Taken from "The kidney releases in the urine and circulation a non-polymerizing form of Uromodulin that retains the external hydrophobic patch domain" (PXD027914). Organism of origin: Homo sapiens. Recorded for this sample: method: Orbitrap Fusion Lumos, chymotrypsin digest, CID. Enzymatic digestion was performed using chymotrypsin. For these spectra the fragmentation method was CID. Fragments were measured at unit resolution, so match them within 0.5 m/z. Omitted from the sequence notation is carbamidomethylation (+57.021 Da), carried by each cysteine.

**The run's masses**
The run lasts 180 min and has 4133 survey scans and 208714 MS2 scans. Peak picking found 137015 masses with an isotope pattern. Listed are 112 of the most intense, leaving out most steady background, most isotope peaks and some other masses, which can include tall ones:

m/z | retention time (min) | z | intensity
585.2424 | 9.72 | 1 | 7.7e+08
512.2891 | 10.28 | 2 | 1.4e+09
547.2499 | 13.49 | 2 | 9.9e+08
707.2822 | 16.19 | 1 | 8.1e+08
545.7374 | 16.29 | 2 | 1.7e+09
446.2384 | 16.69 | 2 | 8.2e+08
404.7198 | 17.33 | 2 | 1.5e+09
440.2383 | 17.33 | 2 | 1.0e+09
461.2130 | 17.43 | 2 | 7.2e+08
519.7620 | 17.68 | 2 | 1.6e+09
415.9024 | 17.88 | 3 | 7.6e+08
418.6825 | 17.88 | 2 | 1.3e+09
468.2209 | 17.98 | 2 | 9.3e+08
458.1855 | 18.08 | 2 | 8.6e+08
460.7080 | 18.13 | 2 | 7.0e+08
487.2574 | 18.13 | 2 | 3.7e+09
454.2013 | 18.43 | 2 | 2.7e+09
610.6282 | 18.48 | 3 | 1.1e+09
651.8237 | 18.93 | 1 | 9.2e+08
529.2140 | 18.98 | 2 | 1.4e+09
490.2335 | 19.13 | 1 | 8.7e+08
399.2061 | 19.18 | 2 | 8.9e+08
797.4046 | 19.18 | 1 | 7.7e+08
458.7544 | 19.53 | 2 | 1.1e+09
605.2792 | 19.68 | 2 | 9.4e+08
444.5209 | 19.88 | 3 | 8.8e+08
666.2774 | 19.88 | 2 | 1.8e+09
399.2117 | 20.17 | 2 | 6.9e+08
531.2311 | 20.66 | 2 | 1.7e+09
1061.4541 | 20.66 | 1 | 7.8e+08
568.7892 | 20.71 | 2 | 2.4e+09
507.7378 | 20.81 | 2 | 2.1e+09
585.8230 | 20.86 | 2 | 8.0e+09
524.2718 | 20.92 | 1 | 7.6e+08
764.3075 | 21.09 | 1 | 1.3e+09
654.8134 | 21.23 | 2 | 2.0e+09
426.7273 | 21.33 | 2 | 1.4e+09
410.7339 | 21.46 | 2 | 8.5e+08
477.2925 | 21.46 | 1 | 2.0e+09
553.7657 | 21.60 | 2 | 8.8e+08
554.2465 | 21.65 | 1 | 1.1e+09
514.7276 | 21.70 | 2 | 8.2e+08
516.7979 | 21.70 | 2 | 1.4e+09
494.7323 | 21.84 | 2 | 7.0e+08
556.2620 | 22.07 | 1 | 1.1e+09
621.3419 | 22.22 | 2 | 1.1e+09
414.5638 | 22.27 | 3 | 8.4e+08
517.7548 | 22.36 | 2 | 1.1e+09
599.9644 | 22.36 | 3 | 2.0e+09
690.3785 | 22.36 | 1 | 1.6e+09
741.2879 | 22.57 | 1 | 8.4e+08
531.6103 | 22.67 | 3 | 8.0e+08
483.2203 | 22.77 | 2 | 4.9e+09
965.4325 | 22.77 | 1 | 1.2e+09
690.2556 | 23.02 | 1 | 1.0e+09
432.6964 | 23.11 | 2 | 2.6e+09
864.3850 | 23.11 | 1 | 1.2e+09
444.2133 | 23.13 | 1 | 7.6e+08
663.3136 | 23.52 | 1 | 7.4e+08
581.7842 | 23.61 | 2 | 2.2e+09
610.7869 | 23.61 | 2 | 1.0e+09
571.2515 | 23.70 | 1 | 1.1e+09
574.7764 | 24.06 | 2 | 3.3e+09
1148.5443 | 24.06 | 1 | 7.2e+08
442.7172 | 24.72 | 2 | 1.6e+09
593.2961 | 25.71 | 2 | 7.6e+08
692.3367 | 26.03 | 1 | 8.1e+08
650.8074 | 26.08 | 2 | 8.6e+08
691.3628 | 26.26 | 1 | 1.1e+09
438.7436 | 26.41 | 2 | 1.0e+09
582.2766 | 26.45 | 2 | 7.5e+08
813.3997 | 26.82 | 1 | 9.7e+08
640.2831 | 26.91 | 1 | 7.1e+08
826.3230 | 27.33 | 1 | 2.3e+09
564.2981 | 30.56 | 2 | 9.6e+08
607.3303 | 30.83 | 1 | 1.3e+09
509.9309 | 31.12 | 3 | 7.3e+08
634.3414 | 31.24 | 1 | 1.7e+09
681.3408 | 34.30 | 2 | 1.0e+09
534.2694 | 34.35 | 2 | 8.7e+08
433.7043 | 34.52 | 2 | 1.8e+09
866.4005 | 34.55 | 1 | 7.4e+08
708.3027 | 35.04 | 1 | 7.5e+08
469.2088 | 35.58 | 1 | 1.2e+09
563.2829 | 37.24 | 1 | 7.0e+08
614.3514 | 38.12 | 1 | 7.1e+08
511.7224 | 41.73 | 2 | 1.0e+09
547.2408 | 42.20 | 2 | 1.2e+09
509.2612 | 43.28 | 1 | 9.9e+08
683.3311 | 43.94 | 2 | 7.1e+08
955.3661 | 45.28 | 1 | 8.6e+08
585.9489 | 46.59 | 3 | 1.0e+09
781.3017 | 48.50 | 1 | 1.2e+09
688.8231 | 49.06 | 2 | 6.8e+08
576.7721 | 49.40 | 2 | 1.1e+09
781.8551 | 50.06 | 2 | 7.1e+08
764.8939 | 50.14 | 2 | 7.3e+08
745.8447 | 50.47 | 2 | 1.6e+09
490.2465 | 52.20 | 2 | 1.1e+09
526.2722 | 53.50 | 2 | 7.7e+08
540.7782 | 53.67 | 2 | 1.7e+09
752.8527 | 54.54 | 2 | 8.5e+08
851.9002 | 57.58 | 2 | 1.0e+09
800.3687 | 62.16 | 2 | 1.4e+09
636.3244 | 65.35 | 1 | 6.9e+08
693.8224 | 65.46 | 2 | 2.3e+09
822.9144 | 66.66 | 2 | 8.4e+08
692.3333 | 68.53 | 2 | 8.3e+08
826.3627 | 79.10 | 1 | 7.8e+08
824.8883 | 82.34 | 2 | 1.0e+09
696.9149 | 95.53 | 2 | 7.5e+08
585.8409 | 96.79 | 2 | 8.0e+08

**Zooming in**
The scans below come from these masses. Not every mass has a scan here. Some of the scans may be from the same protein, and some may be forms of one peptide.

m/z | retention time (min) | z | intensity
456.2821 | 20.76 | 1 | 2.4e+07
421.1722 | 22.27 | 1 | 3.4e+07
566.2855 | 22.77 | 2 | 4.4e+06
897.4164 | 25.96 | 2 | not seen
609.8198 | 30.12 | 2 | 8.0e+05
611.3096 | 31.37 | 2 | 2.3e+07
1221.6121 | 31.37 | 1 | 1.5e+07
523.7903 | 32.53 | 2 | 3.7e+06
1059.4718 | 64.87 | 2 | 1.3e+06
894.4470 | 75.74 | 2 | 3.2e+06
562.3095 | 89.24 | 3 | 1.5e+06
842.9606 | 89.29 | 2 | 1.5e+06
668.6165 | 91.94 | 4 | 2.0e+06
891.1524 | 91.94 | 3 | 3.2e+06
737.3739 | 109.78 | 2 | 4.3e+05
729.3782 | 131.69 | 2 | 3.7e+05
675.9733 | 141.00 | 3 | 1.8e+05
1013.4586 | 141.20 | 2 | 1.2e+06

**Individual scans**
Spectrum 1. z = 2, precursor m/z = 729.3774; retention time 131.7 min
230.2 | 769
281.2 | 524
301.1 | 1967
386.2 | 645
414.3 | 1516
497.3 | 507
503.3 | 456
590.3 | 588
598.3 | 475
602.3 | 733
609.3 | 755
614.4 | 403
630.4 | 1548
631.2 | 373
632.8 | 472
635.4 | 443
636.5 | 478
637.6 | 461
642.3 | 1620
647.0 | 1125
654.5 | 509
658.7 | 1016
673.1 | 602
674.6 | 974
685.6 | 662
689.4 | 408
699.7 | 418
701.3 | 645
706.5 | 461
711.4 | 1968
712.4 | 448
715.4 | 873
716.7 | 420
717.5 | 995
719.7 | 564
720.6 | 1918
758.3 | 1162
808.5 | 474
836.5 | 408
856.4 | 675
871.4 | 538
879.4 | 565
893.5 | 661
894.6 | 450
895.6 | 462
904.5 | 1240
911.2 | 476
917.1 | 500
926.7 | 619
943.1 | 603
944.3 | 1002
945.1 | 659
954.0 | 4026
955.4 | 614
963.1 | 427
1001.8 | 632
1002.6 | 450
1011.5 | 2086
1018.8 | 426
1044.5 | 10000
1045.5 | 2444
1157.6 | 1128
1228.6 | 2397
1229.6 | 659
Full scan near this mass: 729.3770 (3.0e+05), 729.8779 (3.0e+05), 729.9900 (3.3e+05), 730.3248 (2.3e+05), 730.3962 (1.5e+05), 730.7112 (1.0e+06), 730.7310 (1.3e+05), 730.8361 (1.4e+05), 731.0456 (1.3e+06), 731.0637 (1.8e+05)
Possible sequences: {"TQALPDMVVSHLF": "99%"}
Identified fragments:
m/z 1044.5: y9
m/z 1045.5: y9+i
m/z 1228.6: y11
m/z 301.1: b3
m/z 720.6: precursor-18^2
m/z 414.3: b4
m/z 1157.6: y10
m/z 647.0: b12^2
m/z 230.2: b2
m/z 609.3: b6-17
m/z 602.3: y5
m/z 856.4: b8
m/z 1229.6: y11+i
m/z 386.2: a4
m/z 701.3: y6
m/z 955.4: b9
m/z 598.3: a6
m/z 503.3: y4

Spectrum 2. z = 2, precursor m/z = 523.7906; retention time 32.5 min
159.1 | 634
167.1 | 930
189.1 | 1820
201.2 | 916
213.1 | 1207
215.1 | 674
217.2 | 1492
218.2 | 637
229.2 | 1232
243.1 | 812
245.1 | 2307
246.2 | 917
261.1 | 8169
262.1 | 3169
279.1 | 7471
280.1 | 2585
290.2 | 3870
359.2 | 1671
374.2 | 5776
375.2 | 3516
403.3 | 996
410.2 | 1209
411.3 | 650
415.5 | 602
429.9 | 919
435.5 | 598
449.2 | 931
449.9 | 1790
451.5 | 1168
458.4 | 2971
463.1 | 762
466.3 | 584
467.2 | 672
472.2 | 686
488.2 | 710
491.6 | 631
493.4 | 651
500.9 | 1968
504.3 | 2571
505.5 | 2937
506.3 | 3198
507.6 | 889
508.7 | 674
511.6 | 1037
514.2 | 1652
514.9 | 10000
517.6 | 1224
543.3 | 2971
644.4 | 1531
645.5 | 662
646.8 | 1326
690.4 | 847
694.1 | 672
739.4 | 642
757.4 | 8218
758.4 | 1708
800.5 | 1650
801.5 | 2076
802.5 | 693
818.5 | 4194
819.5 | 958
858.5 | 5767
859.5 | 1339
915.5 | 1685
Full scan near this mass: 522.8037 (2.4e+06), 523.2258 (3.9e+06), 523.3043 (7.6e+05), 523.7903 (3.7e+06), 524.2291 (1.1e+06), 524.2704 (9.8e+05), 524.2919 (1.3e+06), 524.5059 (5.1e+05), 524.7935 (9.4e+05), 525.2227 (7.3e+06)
Possible sequences: {"VEKGETITGL": "99%"}
Identified fragments:
m/z 514.9: precursor-18^2
m/z 757.4: b7
m/z 858.5: b8
m/z 818.5: y8
m/z 290.2: y3
m/z 458.4: b9^2
m/z 543.3: b5
m/z 504.3: y5
m/z 801.5: y8-17
m/z 189.1: y2
m/z 758.4: b7+i
m/z 915.5: b9
m/z 800.5: y8-18
m/z 644.4: b6
m/z 859.5: b8+i
m/z 229.2: b2
m/z 403.3: y4
m/z 819.5: y8+i
m/z 429.9: b8^2
m/z 201.2: a2
m/z 690.4: y7
m/z 802.5: y8-17+i
m/z 645.5: b6+i
m/z 739.4: b7-18

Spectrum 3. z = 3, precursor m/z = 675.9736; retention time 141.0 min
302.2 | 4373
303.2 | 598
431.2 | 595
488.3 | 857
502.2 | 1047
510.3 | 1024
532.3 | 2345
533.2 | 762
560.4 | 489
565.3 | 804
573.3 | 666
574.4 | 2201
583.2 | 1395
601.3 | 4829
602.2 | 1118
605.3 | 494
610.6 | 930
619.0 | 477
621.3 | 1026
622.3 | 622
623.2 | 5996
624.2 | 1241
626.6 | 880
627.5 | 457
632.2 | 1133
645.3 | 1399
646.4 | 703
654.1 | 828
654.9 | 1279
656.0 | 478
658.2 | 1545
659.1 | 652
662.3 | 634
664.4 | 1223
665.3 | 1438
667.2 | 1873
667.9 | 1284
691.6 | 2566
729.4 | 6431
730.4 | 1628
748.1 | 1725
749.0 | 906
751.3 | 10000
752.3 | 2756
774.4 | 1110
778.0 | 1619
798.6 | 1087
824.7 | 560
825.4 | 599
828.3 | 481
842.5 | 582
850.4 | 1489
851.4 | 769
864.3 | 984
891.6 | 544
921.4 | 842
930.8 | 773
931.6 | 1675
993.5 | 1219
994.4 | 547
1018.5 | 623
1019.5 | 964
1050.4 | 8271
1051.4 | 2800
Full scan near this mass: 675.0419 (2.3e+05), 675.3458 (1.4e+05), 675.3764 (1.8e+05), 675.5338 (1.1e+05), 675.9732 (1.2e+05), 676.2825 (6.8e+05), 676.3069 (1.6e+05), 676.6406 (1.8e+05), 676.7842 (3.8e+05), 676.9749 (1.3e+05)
Possible sequences: {"NPLFNYEDMQEITQHF": "90%"}
Identified fragments:
m/z 691.6: b11^2
m/z 532.3: y4
m/z 748.1: b12^2
m/z 778.0: y12^2
m/z 850.4: a7
m/z 645.3: y5
m/z 993.5: b8
m/z 774.4: y6
m/z 798.6: b13^2
m/z 488.3: b8-18^2
m/z 930.8: b15^2
m/z 533.2: y4+i
m/z 646.4: y5+i
m/z 431.2: y3
m/z 842.5: y13-18^2
m/z 994.4: b8+i

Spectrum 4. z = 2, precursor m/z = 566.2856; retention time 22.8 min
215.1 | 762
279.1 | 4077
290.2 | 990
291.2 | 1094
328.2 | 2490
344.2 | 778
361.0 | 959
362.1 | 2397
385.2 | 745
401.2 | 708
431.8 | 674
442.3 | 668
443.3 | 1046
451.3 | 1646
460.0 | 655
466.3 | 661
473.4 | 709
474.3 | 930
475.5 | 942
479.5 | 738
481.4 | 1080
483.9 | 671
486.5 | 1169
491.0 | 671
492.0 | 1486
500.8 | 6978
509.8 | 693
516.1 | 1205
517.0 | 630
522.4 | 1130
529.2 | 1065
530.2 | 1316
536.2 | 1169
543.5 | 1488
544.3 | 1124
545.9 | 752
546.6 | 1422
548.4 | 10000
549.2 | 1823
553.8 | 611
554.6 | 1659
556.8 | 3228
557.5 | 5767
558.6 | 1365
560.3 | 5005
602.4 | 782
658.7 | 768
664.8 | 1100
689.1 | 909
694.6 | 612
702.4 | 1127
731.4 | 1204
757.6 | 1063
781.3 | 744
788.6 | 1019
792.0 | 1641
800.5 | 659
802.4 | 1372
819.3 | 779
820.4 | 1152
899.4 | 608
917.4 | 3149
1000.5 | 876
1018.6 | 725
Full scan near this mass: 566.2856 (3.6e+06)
Possible sequences: {"ITDAEQRGEL": "99%"}
Identified fragments:
m/z 500.8: b9^2 or y9-18^2
m/z 557.5: precursor-18^2
m/z 917.4: y8
m/z 802.4: y7
m/z 530.2: b5
m/z 731.4: y6
m/z 474.3: y4
m/z 1000.5: b9
m/z 602.4: y5
m/z 215.1: b2
m/z 1018.6: y9
m/z 401.2: b4
m/z 509.8: y9^2
m/z 899.4: y8-18

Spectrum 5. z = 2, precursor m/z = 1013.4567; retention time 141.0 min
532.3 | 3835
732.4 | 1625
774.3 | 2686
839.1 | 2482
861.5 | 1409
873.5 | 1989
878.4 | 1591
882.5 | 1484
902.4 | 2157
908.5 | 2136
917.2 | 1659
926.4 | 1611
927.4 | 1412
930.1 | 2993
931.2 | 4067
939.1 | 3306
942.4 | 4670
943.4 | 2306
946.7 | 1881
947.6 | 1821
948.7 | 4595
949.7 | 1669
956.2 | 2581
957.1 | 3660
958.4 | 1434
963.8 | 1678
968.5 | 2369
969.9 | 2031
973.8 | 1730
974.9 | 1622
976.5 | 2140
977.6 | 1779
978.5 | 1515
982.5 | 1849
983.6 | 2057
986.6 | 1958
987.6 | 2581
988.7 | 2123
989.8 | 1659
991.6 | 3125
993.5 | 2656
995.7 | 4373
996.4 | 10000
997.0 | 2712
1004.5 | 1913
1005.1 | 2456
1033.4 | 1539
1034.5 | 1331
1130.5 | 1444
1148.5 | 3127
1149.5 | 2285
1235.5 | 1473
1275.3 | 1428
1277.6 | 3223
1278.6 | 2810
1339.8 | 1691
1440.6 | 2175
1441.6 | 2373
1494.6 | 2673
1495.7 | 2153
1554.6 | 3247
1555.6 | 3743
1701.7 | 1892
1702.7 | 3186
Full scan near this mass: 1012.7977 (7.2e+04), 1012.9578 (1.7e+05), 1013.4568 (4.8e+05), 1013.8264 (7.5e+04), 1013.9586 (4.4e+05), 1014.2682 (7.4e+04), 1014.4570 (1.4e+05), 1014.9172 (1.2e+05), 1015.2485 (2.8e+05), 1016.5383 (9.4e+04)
The same neutral mass as scan 3, at another charge and at about the same time. Shared peaks include that scan's b8, b15^2, y4 and y6.
Possible sequences: {"NPLFNYEDMQEITQHF": "99%"}
Identified fragments:
m/z 931.2: b15^2
m/z 532.3: y4
m/z 1555.6: y12+i
m/z 1554.6: y12
m/z 1277.6: y10
m/z 1148.5: y9
m/z 1278.6: y10+i
m/z 774.3: y6
m/z 1494.6: b12
m/z 993.5: b8
m/z 1441.6: y11+i
m/z 1149.5: y9+i
m/z 1440.6: y11
m/z 902.4: y7
m/z 1495.7: b12+i
m/z 1004.5: precursor-18^2
m/z 1701.7: y13
m/z 732.4: b6-17
m/z 878.4: b7
m/z 1033.4: y8
m/z 1235.5: b10-17
m/z 1130.5: y9-18

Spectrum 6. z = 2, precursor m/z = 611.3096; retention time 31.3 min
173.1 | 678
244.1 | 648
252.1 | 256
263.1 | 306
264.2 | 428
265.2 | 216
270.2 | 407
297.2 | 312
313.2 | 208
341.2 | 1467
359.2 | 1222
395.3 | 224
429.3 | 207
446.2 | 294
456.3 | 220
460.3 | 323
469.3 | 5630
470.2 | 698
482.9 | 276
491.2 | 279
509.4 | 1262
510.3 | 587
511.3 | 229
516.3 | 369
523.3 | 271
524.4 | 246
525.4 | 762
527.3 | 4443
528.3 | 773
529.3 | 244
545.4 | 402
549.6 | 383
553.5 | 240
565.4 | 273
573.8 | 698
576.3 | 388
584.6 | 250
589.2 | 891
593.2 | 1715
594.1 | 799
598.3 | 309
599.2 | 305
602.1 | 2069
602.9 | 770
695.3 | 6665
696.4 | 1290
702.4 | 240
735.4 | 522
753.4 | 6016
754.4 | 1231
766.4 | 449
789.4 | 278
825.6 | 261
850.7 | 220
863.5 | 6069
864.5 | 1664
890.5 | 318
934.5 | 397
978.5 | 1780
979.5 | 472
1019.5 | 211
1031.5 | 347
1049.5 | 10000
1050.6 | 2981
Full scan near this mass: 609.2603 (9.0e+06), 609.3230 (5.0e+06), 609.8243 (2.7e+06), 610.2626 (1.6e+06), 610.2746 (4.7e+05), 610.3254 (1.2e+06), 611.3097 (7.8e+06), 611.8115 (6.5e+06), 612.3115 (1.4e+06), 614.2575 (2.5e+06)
Possible sequences: {"VTSAPAPEPQAPG": "99%"}
Identified fragments:
m/z 1049.5: b11
m/z 695.3: y7
m/z 863.5: y9
m/z 753.4: b8
m/z 469.3: y5
m/z 527.3: b6
m/z 1050.6: b11+i
m/z 602.1: precursor-18^2
m/z 978.5: b10
m/z 864.5: y9+i
m/z 341.2: b4-18
m/z 696.4: y7+i
m/z 509.4: b6-18
m/z 754.4: b8+i
m/z 359.2: b4
m/z 528.3: b6+i
m/z 470.2: y5+i
m/z 244.1: y3
m/z 735.4: b8-18
m/z 979.5: b10+i
m/z 766.4: y8
m/z 270.2: b3-18
m/z 934.5: y10
m/z 1031.5: b11-18
m/z 598.3: y6
m/z 456.3: b5

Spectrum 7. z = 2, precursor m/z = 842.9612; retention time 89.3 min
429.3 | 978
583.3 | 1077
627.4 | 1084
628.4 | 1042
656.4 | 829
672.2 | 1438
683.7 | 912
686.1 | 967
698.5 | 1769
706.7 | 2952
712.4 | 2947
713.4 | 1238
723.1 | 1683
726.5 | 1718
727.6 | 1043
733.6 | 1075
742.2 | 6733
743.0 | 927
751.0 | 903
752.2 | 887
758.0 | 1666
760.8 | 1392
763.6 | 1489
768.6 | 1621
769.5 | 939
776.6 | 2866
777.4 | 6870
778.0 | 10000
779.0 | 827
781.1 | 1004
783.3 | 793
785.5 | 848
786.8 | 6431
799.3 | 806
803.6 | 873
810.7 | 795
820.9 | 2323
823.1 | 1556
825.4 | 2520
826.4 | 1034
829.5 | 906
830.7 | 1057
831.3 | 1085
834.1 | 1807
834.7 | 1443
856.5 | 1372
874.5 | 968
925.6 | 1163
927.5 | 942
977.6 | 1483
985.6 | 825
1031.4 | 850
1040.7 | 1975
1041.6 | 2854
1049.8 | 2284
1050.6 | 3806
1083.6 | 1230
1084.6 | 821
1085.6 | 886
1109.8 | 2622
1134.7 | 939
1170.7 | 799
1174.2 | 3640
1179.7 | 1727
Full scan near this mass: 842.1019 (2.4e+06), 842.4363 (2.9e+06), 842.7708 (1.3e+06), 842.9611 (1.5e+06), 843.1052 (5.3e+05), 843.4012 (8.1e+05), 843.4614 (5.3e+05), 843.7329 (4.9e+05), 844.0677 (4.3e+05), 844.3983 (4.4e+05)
Possible sequences: {"ALKDAQAKVDELEAAL": "99%"}
Identified fragments:
m/z 777.4: b15^2
m/z 742.2: b14^2 or y14-18^2
m/z 1040.7: b10
m/z 834.1: precursor-18^2
m/z 698.5: b7
m/z 925.6: b9
m/z 627.4: b6
m/z 751.0: y14^2

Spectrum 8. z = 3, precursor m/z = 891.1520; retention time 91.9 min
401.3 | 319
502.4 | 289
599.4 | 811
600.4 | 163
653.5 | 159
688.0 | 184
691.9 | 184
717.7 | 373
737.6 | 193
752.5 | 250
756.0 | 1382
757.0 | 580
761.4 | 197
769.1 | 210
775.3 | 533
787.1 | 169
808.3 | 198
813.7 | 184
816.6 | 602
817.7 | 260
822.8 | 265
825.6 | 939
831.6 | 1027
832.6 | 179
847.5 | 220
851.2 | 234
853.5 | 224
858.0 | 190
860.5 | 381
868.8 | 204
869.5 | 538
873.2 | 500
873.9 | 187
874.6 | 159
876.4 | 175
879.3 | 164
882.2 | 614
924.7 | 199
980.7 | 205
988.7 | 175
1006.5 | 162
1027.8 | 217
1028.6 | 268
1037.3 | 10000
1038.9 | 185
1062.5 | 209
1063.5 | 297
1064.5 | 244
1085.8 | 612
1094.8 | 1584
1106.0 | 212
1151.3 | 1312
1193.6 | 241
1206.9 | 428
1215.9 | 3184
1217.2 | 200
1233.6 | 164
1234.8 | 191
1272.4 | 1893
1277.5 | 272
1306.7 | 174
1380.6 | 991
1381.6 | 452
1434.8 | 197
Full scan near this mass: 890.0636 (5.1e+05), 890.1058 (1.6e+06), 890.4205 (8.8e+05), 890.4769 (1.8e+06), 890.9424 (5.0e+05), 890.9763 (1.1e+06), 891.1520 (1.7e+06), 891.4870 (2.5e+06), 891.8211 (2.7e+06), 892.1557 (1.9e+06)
Possible sequences: {"KIEIDPQFQVVRTQETQEIRTL": "99%"}
Identified fragments:
m/z 1037.3: y17^2
m/z 1215.9: y20^2
m/z 1272.4: y21^2
m/z 1094.8: y18^2
m/z 1151.3: y19^2
m/z 599.4: b5
m/z 860.5: y7
m/z 502.4: y4
m/z 851.2: y14^2
m/z 769.1: b13-18^2
m/z 600.4: b5+i

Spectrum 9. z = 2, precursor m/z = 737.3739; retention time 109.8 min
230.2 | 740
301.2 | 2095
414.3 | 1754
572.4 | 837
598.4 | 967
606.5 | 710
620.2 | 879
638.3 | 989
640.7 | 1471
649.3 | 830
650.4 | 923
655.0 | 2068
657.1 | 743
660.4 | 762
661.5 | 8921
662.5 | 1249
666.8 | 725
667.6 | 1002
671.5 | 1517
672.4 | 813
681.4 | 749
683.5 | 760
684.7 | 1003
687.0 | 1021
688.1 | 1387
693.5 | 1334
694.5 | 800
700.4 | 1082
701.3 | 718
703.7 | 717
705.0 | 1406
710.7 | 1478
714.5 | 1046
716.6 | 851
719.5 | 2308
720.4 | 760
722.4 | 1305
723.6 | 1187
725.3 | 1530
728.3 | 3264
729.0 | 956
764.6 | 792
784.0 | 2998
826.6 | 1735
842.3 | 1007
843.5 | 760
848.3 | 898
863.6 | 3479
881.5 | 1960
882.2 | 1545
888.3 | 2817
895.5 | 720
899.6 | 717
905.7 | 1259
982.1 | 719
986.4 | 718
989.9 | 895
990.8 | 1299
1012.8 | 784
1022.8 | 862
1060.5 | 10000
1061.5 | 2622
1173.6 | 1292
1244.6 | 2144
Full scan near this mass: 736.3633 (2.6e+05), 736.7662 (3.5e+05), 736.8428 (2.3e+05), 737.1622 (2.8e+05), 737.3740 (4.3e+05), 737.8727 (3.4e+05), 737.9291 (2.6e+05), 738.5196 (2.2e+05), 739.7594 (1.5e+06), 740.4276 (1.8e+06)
Compared with scan 1, the neutral mass is about 15.99 Da heavier. Shared peaks include scan 1's b2, b3 and b4. Shifted by that mass, divided by the ion's charge: that scan's b12^2 to 655.0, y9 to 1060.5, y10 to 1173.6, y11 to 1244.6.
Possible sequences: {"TQALPDM[Oxidation]VVSHLF": "99%"}
Identified fragments:
m/z 1060.5: y9
m/z 728.3: precursor-18^2
m/z 1061.5: y9+i
m/z 1244.6: y11
m/z 301.2: b3
m/z 655.0: b12^2
m/z 414.3: b4
m/z 1173.6: y10
m/z 687.0: y12^2
m/z 598.4: b11^2 or a6
m/z 848.3: y7
m/z 683.5: y6-18
m/z 230.2: b2

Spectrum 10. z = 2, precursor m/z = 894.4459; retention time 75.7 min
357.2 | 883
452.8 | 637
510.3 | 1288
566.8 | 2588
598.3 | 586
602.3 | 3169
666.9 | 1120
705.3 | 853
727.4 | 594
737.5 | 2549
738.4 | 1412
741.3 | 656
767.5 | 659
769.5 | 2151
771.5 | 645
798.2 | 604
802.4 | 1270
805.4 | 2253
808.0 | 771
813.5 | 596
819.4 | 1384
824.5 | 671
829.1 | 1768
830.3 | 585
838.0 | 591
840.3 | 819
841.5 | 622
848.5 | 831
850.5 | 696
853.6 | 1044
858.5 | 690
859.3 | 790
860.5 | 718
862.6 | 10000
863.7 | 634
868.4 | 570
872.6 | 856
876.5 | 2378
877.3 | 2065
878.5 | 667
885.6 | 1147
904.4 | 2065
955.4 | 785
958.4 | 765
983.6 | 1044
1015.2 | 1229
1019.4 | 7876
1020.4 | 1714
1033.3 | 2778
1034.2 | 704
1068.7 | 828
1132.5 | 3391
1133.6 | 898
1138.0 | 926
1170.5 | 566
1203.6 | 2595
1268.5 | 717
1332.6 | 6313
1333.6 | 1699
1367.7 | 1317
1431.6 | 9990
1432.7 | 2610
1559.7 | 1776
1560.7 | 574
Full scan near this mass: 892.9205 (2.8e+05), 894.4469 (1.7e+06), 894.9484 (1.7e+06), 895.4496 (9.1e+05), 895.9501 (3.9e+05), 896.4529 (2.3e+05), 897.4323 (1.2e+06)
Possible sequences: {"[Acetyl]-SREM[Oxidation]QDVDLAEVKPL": "99%"}
Identified fragments:
m/z 1431.6: b12
m/z 1019.4: b8
m/z 1332.6: b11
m/z 1132.5: b9
m/z 602.3: b10^2
m/z 1432.7: b12+i
m/z 1203.6: b10
m/z 566.8: b9^2
m/z 805.4: b6
m/z 769.5: y7
m/z 904.4: b7
m/z 1559.7: b13
m/z 829.1: b14^2
m/z 1020.4: b8+i
m/z 1333.6: b11+i
m/z 510.3: b8^2
m/z 885.6: precursor-18^2
m/z 666.9: b11^2
m/z 983.6: y9
m/z 1133.6: b9+i
m/z 357.2: y3
m/z 452.8: b7^2
m/z 1560.7: b13+i

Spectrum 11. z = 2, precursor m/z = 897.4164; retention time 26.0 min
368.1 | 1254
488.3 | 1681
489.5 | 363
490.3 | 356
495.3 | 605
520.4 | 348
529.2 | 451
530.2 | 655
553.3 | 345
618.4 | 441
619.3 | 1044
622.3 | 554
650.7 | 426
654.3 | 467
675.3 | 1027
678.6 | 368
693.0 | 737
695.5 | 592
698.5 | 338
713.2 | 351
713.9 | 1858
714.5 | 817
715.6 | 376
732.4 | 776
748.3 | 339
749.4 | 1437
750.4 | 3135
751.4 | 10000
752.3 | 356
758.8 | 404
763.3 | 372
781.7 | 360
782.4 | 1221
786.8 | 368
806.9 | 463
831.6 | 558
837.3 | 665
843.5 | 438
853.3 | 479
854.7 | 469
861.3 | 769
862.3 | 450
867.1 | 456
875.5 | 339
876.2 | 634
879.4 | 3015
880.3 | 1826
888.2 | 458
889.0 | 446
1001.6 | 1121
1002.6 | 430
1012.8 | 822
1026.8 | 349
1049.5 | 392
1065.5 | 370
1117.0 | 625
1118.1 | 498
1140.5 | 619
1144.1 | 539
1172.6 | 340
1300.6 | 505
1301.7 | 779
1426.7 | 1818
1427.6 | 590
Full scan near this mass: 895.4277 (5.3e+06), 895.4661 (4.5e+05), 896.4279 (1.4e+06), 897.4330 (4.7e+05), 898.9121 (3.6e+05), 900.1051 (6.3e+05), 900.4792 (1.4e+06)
Possible sequences: unassigned

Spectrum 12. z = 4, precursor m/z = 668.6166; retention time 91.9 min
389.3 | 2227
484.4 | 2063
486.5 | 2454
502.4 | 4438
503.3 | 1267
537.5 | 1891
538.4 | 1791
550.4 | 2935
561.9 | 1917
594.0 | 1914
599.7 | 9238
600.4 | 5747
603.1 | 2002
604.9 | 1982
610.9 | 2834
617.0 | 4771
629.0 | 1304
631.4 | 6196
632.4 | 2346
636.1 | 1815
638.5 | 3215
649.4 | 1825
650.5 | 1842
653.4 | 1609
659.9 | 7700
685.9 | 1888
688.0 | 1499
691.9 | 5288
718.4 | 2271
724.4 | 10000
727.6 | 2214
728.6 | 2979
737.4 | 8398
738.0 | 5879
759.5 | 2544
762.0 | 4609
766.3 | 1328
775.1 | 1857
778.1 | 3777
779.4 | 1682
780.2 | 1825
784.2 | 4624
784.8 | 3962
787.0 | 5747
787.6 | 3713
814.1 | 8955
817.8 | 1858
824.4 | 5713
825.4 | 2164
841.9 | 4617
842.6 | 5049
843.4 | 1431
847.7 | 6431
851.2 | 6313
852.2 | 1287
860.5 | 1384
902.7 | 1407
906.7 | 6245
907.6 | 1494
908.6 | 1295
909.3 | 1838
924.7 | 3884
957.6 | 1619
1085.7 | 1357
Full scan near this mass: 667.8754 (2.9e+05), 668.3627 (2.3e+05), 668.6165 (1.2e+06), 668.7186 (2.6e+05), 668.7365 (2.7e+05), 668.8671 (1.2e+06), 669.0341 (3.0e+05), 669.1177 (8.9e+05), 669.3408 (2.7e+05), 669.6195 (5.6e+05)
Same neutral mass as scan 8, in a different charge state and at about the same time. Shared peaks include scan 8's y4, y7 and y14^2.
Possible sequences: {"KIEIDPQFQVVRTQETQEIRTL": "99%"}
Identified fragments:
m/z 814.1: b20^3
m/z 737.4: y12^2
m/z 847.7: b21^3
m/z 851.2: y14^2
m/z 906.7: b15^2
m/z 631.4: y5
m/z 787.0: y13^2
m/z 824.4: b7
m/z 691.9: y17^3
m/z 617.0: y15^3
m/z 502.4: y4
m/z 924.7: y15^2
m/z 778.1: b13^2
m/z 550.4: b9^2
m/z 759.5: y6
m/z 632.4: y5+i
m/z 389.3: y3
m/z 727.6: b12^2
m/z 825.4: b7+i
m/z 484.4: b4
m/z 604.9: b15^3
m/z 649.4: b11^2
m/z 688.0: y11^2
m/z 860.5: y7
m/z 1085.7: b18^2 or y18-18^2
m/z 503.3: y4+i

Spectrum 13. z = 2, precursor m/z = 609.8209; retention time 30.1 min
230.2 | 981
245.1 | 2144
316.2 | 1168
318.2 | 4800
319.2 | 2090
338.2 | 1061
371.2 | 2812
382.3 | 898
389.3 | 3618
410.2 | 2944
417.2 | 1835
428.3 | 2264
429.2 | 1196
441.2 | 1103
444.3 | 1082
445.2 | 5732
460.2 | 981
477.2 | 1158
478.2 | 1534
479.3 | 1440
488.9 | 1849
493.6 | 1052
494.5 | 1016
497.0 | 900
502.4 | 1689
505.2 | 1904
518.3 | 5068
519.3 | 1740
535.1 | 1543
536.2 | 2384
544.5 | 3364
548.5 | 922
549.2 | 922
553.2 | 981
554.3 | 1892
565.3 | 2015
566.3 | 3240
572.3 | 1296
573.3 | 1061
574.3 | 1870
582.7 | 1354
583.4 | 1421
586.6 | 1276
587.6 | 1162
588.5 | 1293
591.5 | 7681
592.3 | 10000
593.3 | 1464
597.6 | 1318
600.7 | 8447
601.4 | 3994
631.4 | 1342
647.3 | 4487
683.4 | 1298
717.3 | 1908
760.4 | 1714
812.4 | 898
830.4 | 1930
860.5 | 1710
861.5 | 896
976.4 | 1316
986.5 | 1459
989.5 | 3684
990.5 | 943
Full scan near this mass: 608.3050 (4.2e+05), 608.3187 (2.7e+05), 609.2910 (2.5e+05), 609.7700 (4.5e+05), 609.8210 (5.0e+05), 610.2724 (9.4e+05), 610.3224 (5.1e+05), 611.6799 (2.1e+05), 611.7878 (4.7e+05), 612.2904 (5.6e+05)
Compared with scan 12, the neutral mass is about 1452.81 Da lighter. Recurring here: that scan's y3, y4, y5 and y7.
Possible sequences: {"TQETQEIRTL": "99%"}
Identified fragments:
m/z 600.7: precursor-18^2
m/z 989.5: y8
m/z 389.3: y3
m/z 544.5: b9^2
m/z 371.2: y3-18 or y6-18^2
m/z 830.4: b7
m/z 717.3: b6
m/z 860.5: y7
m/z 502.4: y4
m/z 986.5: b8
m/z 631.4: y5
m/z 316.2: y5^2
m/z 460.2: b4
m/z 230.2: b2
m/z 990.5: y8+i
m/z 812.4: b7-18
m/z 861.5: y7+i

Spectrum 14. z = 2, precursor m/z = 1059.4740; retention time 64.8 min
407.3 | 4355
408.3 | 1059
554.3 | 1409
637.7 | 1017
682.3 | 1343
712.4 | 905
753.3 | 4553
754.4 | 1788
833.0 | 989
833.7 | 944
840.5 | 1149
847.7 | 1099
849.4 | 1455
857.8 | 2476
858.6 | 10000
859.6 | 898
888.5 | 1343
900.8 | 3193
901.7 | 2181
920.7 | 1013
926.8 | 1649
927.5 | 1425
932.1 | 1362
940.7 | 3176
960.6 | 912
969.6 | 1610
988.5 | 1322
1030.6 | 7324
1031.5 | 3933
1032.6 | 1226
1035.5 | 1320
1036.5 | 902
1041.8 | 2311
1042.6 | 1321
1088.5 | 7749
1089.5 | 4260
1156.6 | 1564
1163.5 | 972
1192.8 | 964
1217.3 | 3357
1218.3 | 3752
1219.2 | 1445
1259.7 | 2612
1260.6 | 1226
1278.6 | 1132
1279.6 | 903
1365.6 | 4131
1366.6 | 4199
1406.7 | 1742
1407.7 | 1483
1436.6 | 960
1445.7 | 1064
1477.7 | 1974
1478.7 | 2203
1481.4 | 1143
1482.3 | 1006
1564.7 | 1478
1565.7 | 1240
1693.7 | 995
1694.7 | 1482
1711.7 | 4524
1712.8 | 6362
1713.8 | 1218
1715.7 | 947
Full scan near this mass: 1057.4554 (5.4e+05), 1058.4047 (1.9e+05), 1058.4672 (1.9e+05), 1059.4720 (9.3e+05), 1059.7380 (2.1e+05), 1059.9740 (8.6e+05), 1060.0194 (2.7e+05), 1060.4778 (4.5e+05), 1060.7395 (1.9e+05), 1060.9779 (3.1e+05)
Possible sequences: {"AVCHVDAPGQQDGAASFPAGY": "99%"}
Identified fragments:
m/z 753.3: b7
m/z 1711.7: b17
m/z 407.3: y4
m/z 1366.6: y14+i
m/z 1365.6: y14
m/z 940.7: b19^2
m/z 1478.7: b15+i
m/z 1477.7: b15
m/z 754.4: b7+i
m/z 1406.7: b14
m/z 1407.7: b14+i
m/z 1694.7: b17-17
m/z 1564.7: b16
m/z 554.3: y5
m/z 682.3: b6
m/z 1035.5: b10
m/z 1565.7: b16+i
m/z 840.5: y9
m/z 1278.6: b12
m/z 408.3: y4+i
m/z 1693.7: b17-18
m/z 1163.5: b11
m/z 1436.6: y15
m/z 712.4: y7
m/z 1279.6: b12+i
m/z 1036.5: b10+i

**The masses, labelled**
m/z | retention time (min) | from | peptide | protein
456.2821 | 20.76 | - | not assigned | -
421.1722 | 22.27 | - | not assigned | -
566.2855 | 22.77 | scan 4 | ITDAEQRGEL | KRT78 (or a close relative), a contaminant
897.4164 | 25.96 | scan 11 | not assigned | -
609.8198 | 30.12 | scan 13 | TQETQEIRTL | KRT78 (or a close relative), a contaminant
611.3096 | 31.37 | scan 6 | VTSAPAPEPQAPG | -
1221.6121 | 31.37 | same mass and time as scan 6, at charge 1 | VTSAPAPEPQAPG | -
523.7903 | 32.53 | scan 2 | VEKGETITGL | NDRG1
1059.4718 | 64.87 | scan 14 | AVCHVDAPGQQDGAASFPAGY | NDRG1
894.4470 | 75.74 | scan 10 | [Acetyl]-SREM[Oxidation]QDVDLAEVKPL | NDRG1
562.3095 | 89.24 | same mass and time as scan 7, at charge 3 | ALKDAQAKVDELEAAL | KRT78 (or a close relative), a contaminant
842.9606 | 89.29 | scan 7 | ALKDAQAKVDELEAAL | KRT78 (or a close relative), a contaminant
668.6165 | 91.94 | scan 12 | KIEIDPQFQVVRTQETQEIRTL | KRT78 (or a close relative), a contaminant
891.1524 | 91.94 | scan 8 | KIEIDPQFQVVRTQETQEIRTL | KRT78 (or a close relative), a contaminant
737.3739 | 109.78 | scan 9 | TQALPDM[Oxidation]VVSHLF | NDRG1
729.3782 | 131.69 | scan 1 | TQALPDMVVSHLF | NDRG1
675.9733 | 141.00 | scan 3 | NPLFNYEDMQEITQHF | NDRG1
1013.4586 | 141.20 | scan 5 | NPLFNYEDMQEITQHF | NDRG1

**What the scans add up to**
- Scans 1, 2, 3, 5, 9, 10 and 14: 5 peptides of Protein NDRG1 (NDRG1, Q92597). These scans cover residues 2-26, 74-110 and 184-196 of its 394 residues.
- Scans 4, 7, 8, 12 and 13: 4 peptides of Keratin, type II cytoskeletal 78 (KRT78, Q8N1N4), a common contaminant. These scans cover residues 97-118 and 357-382 of its 520 residues.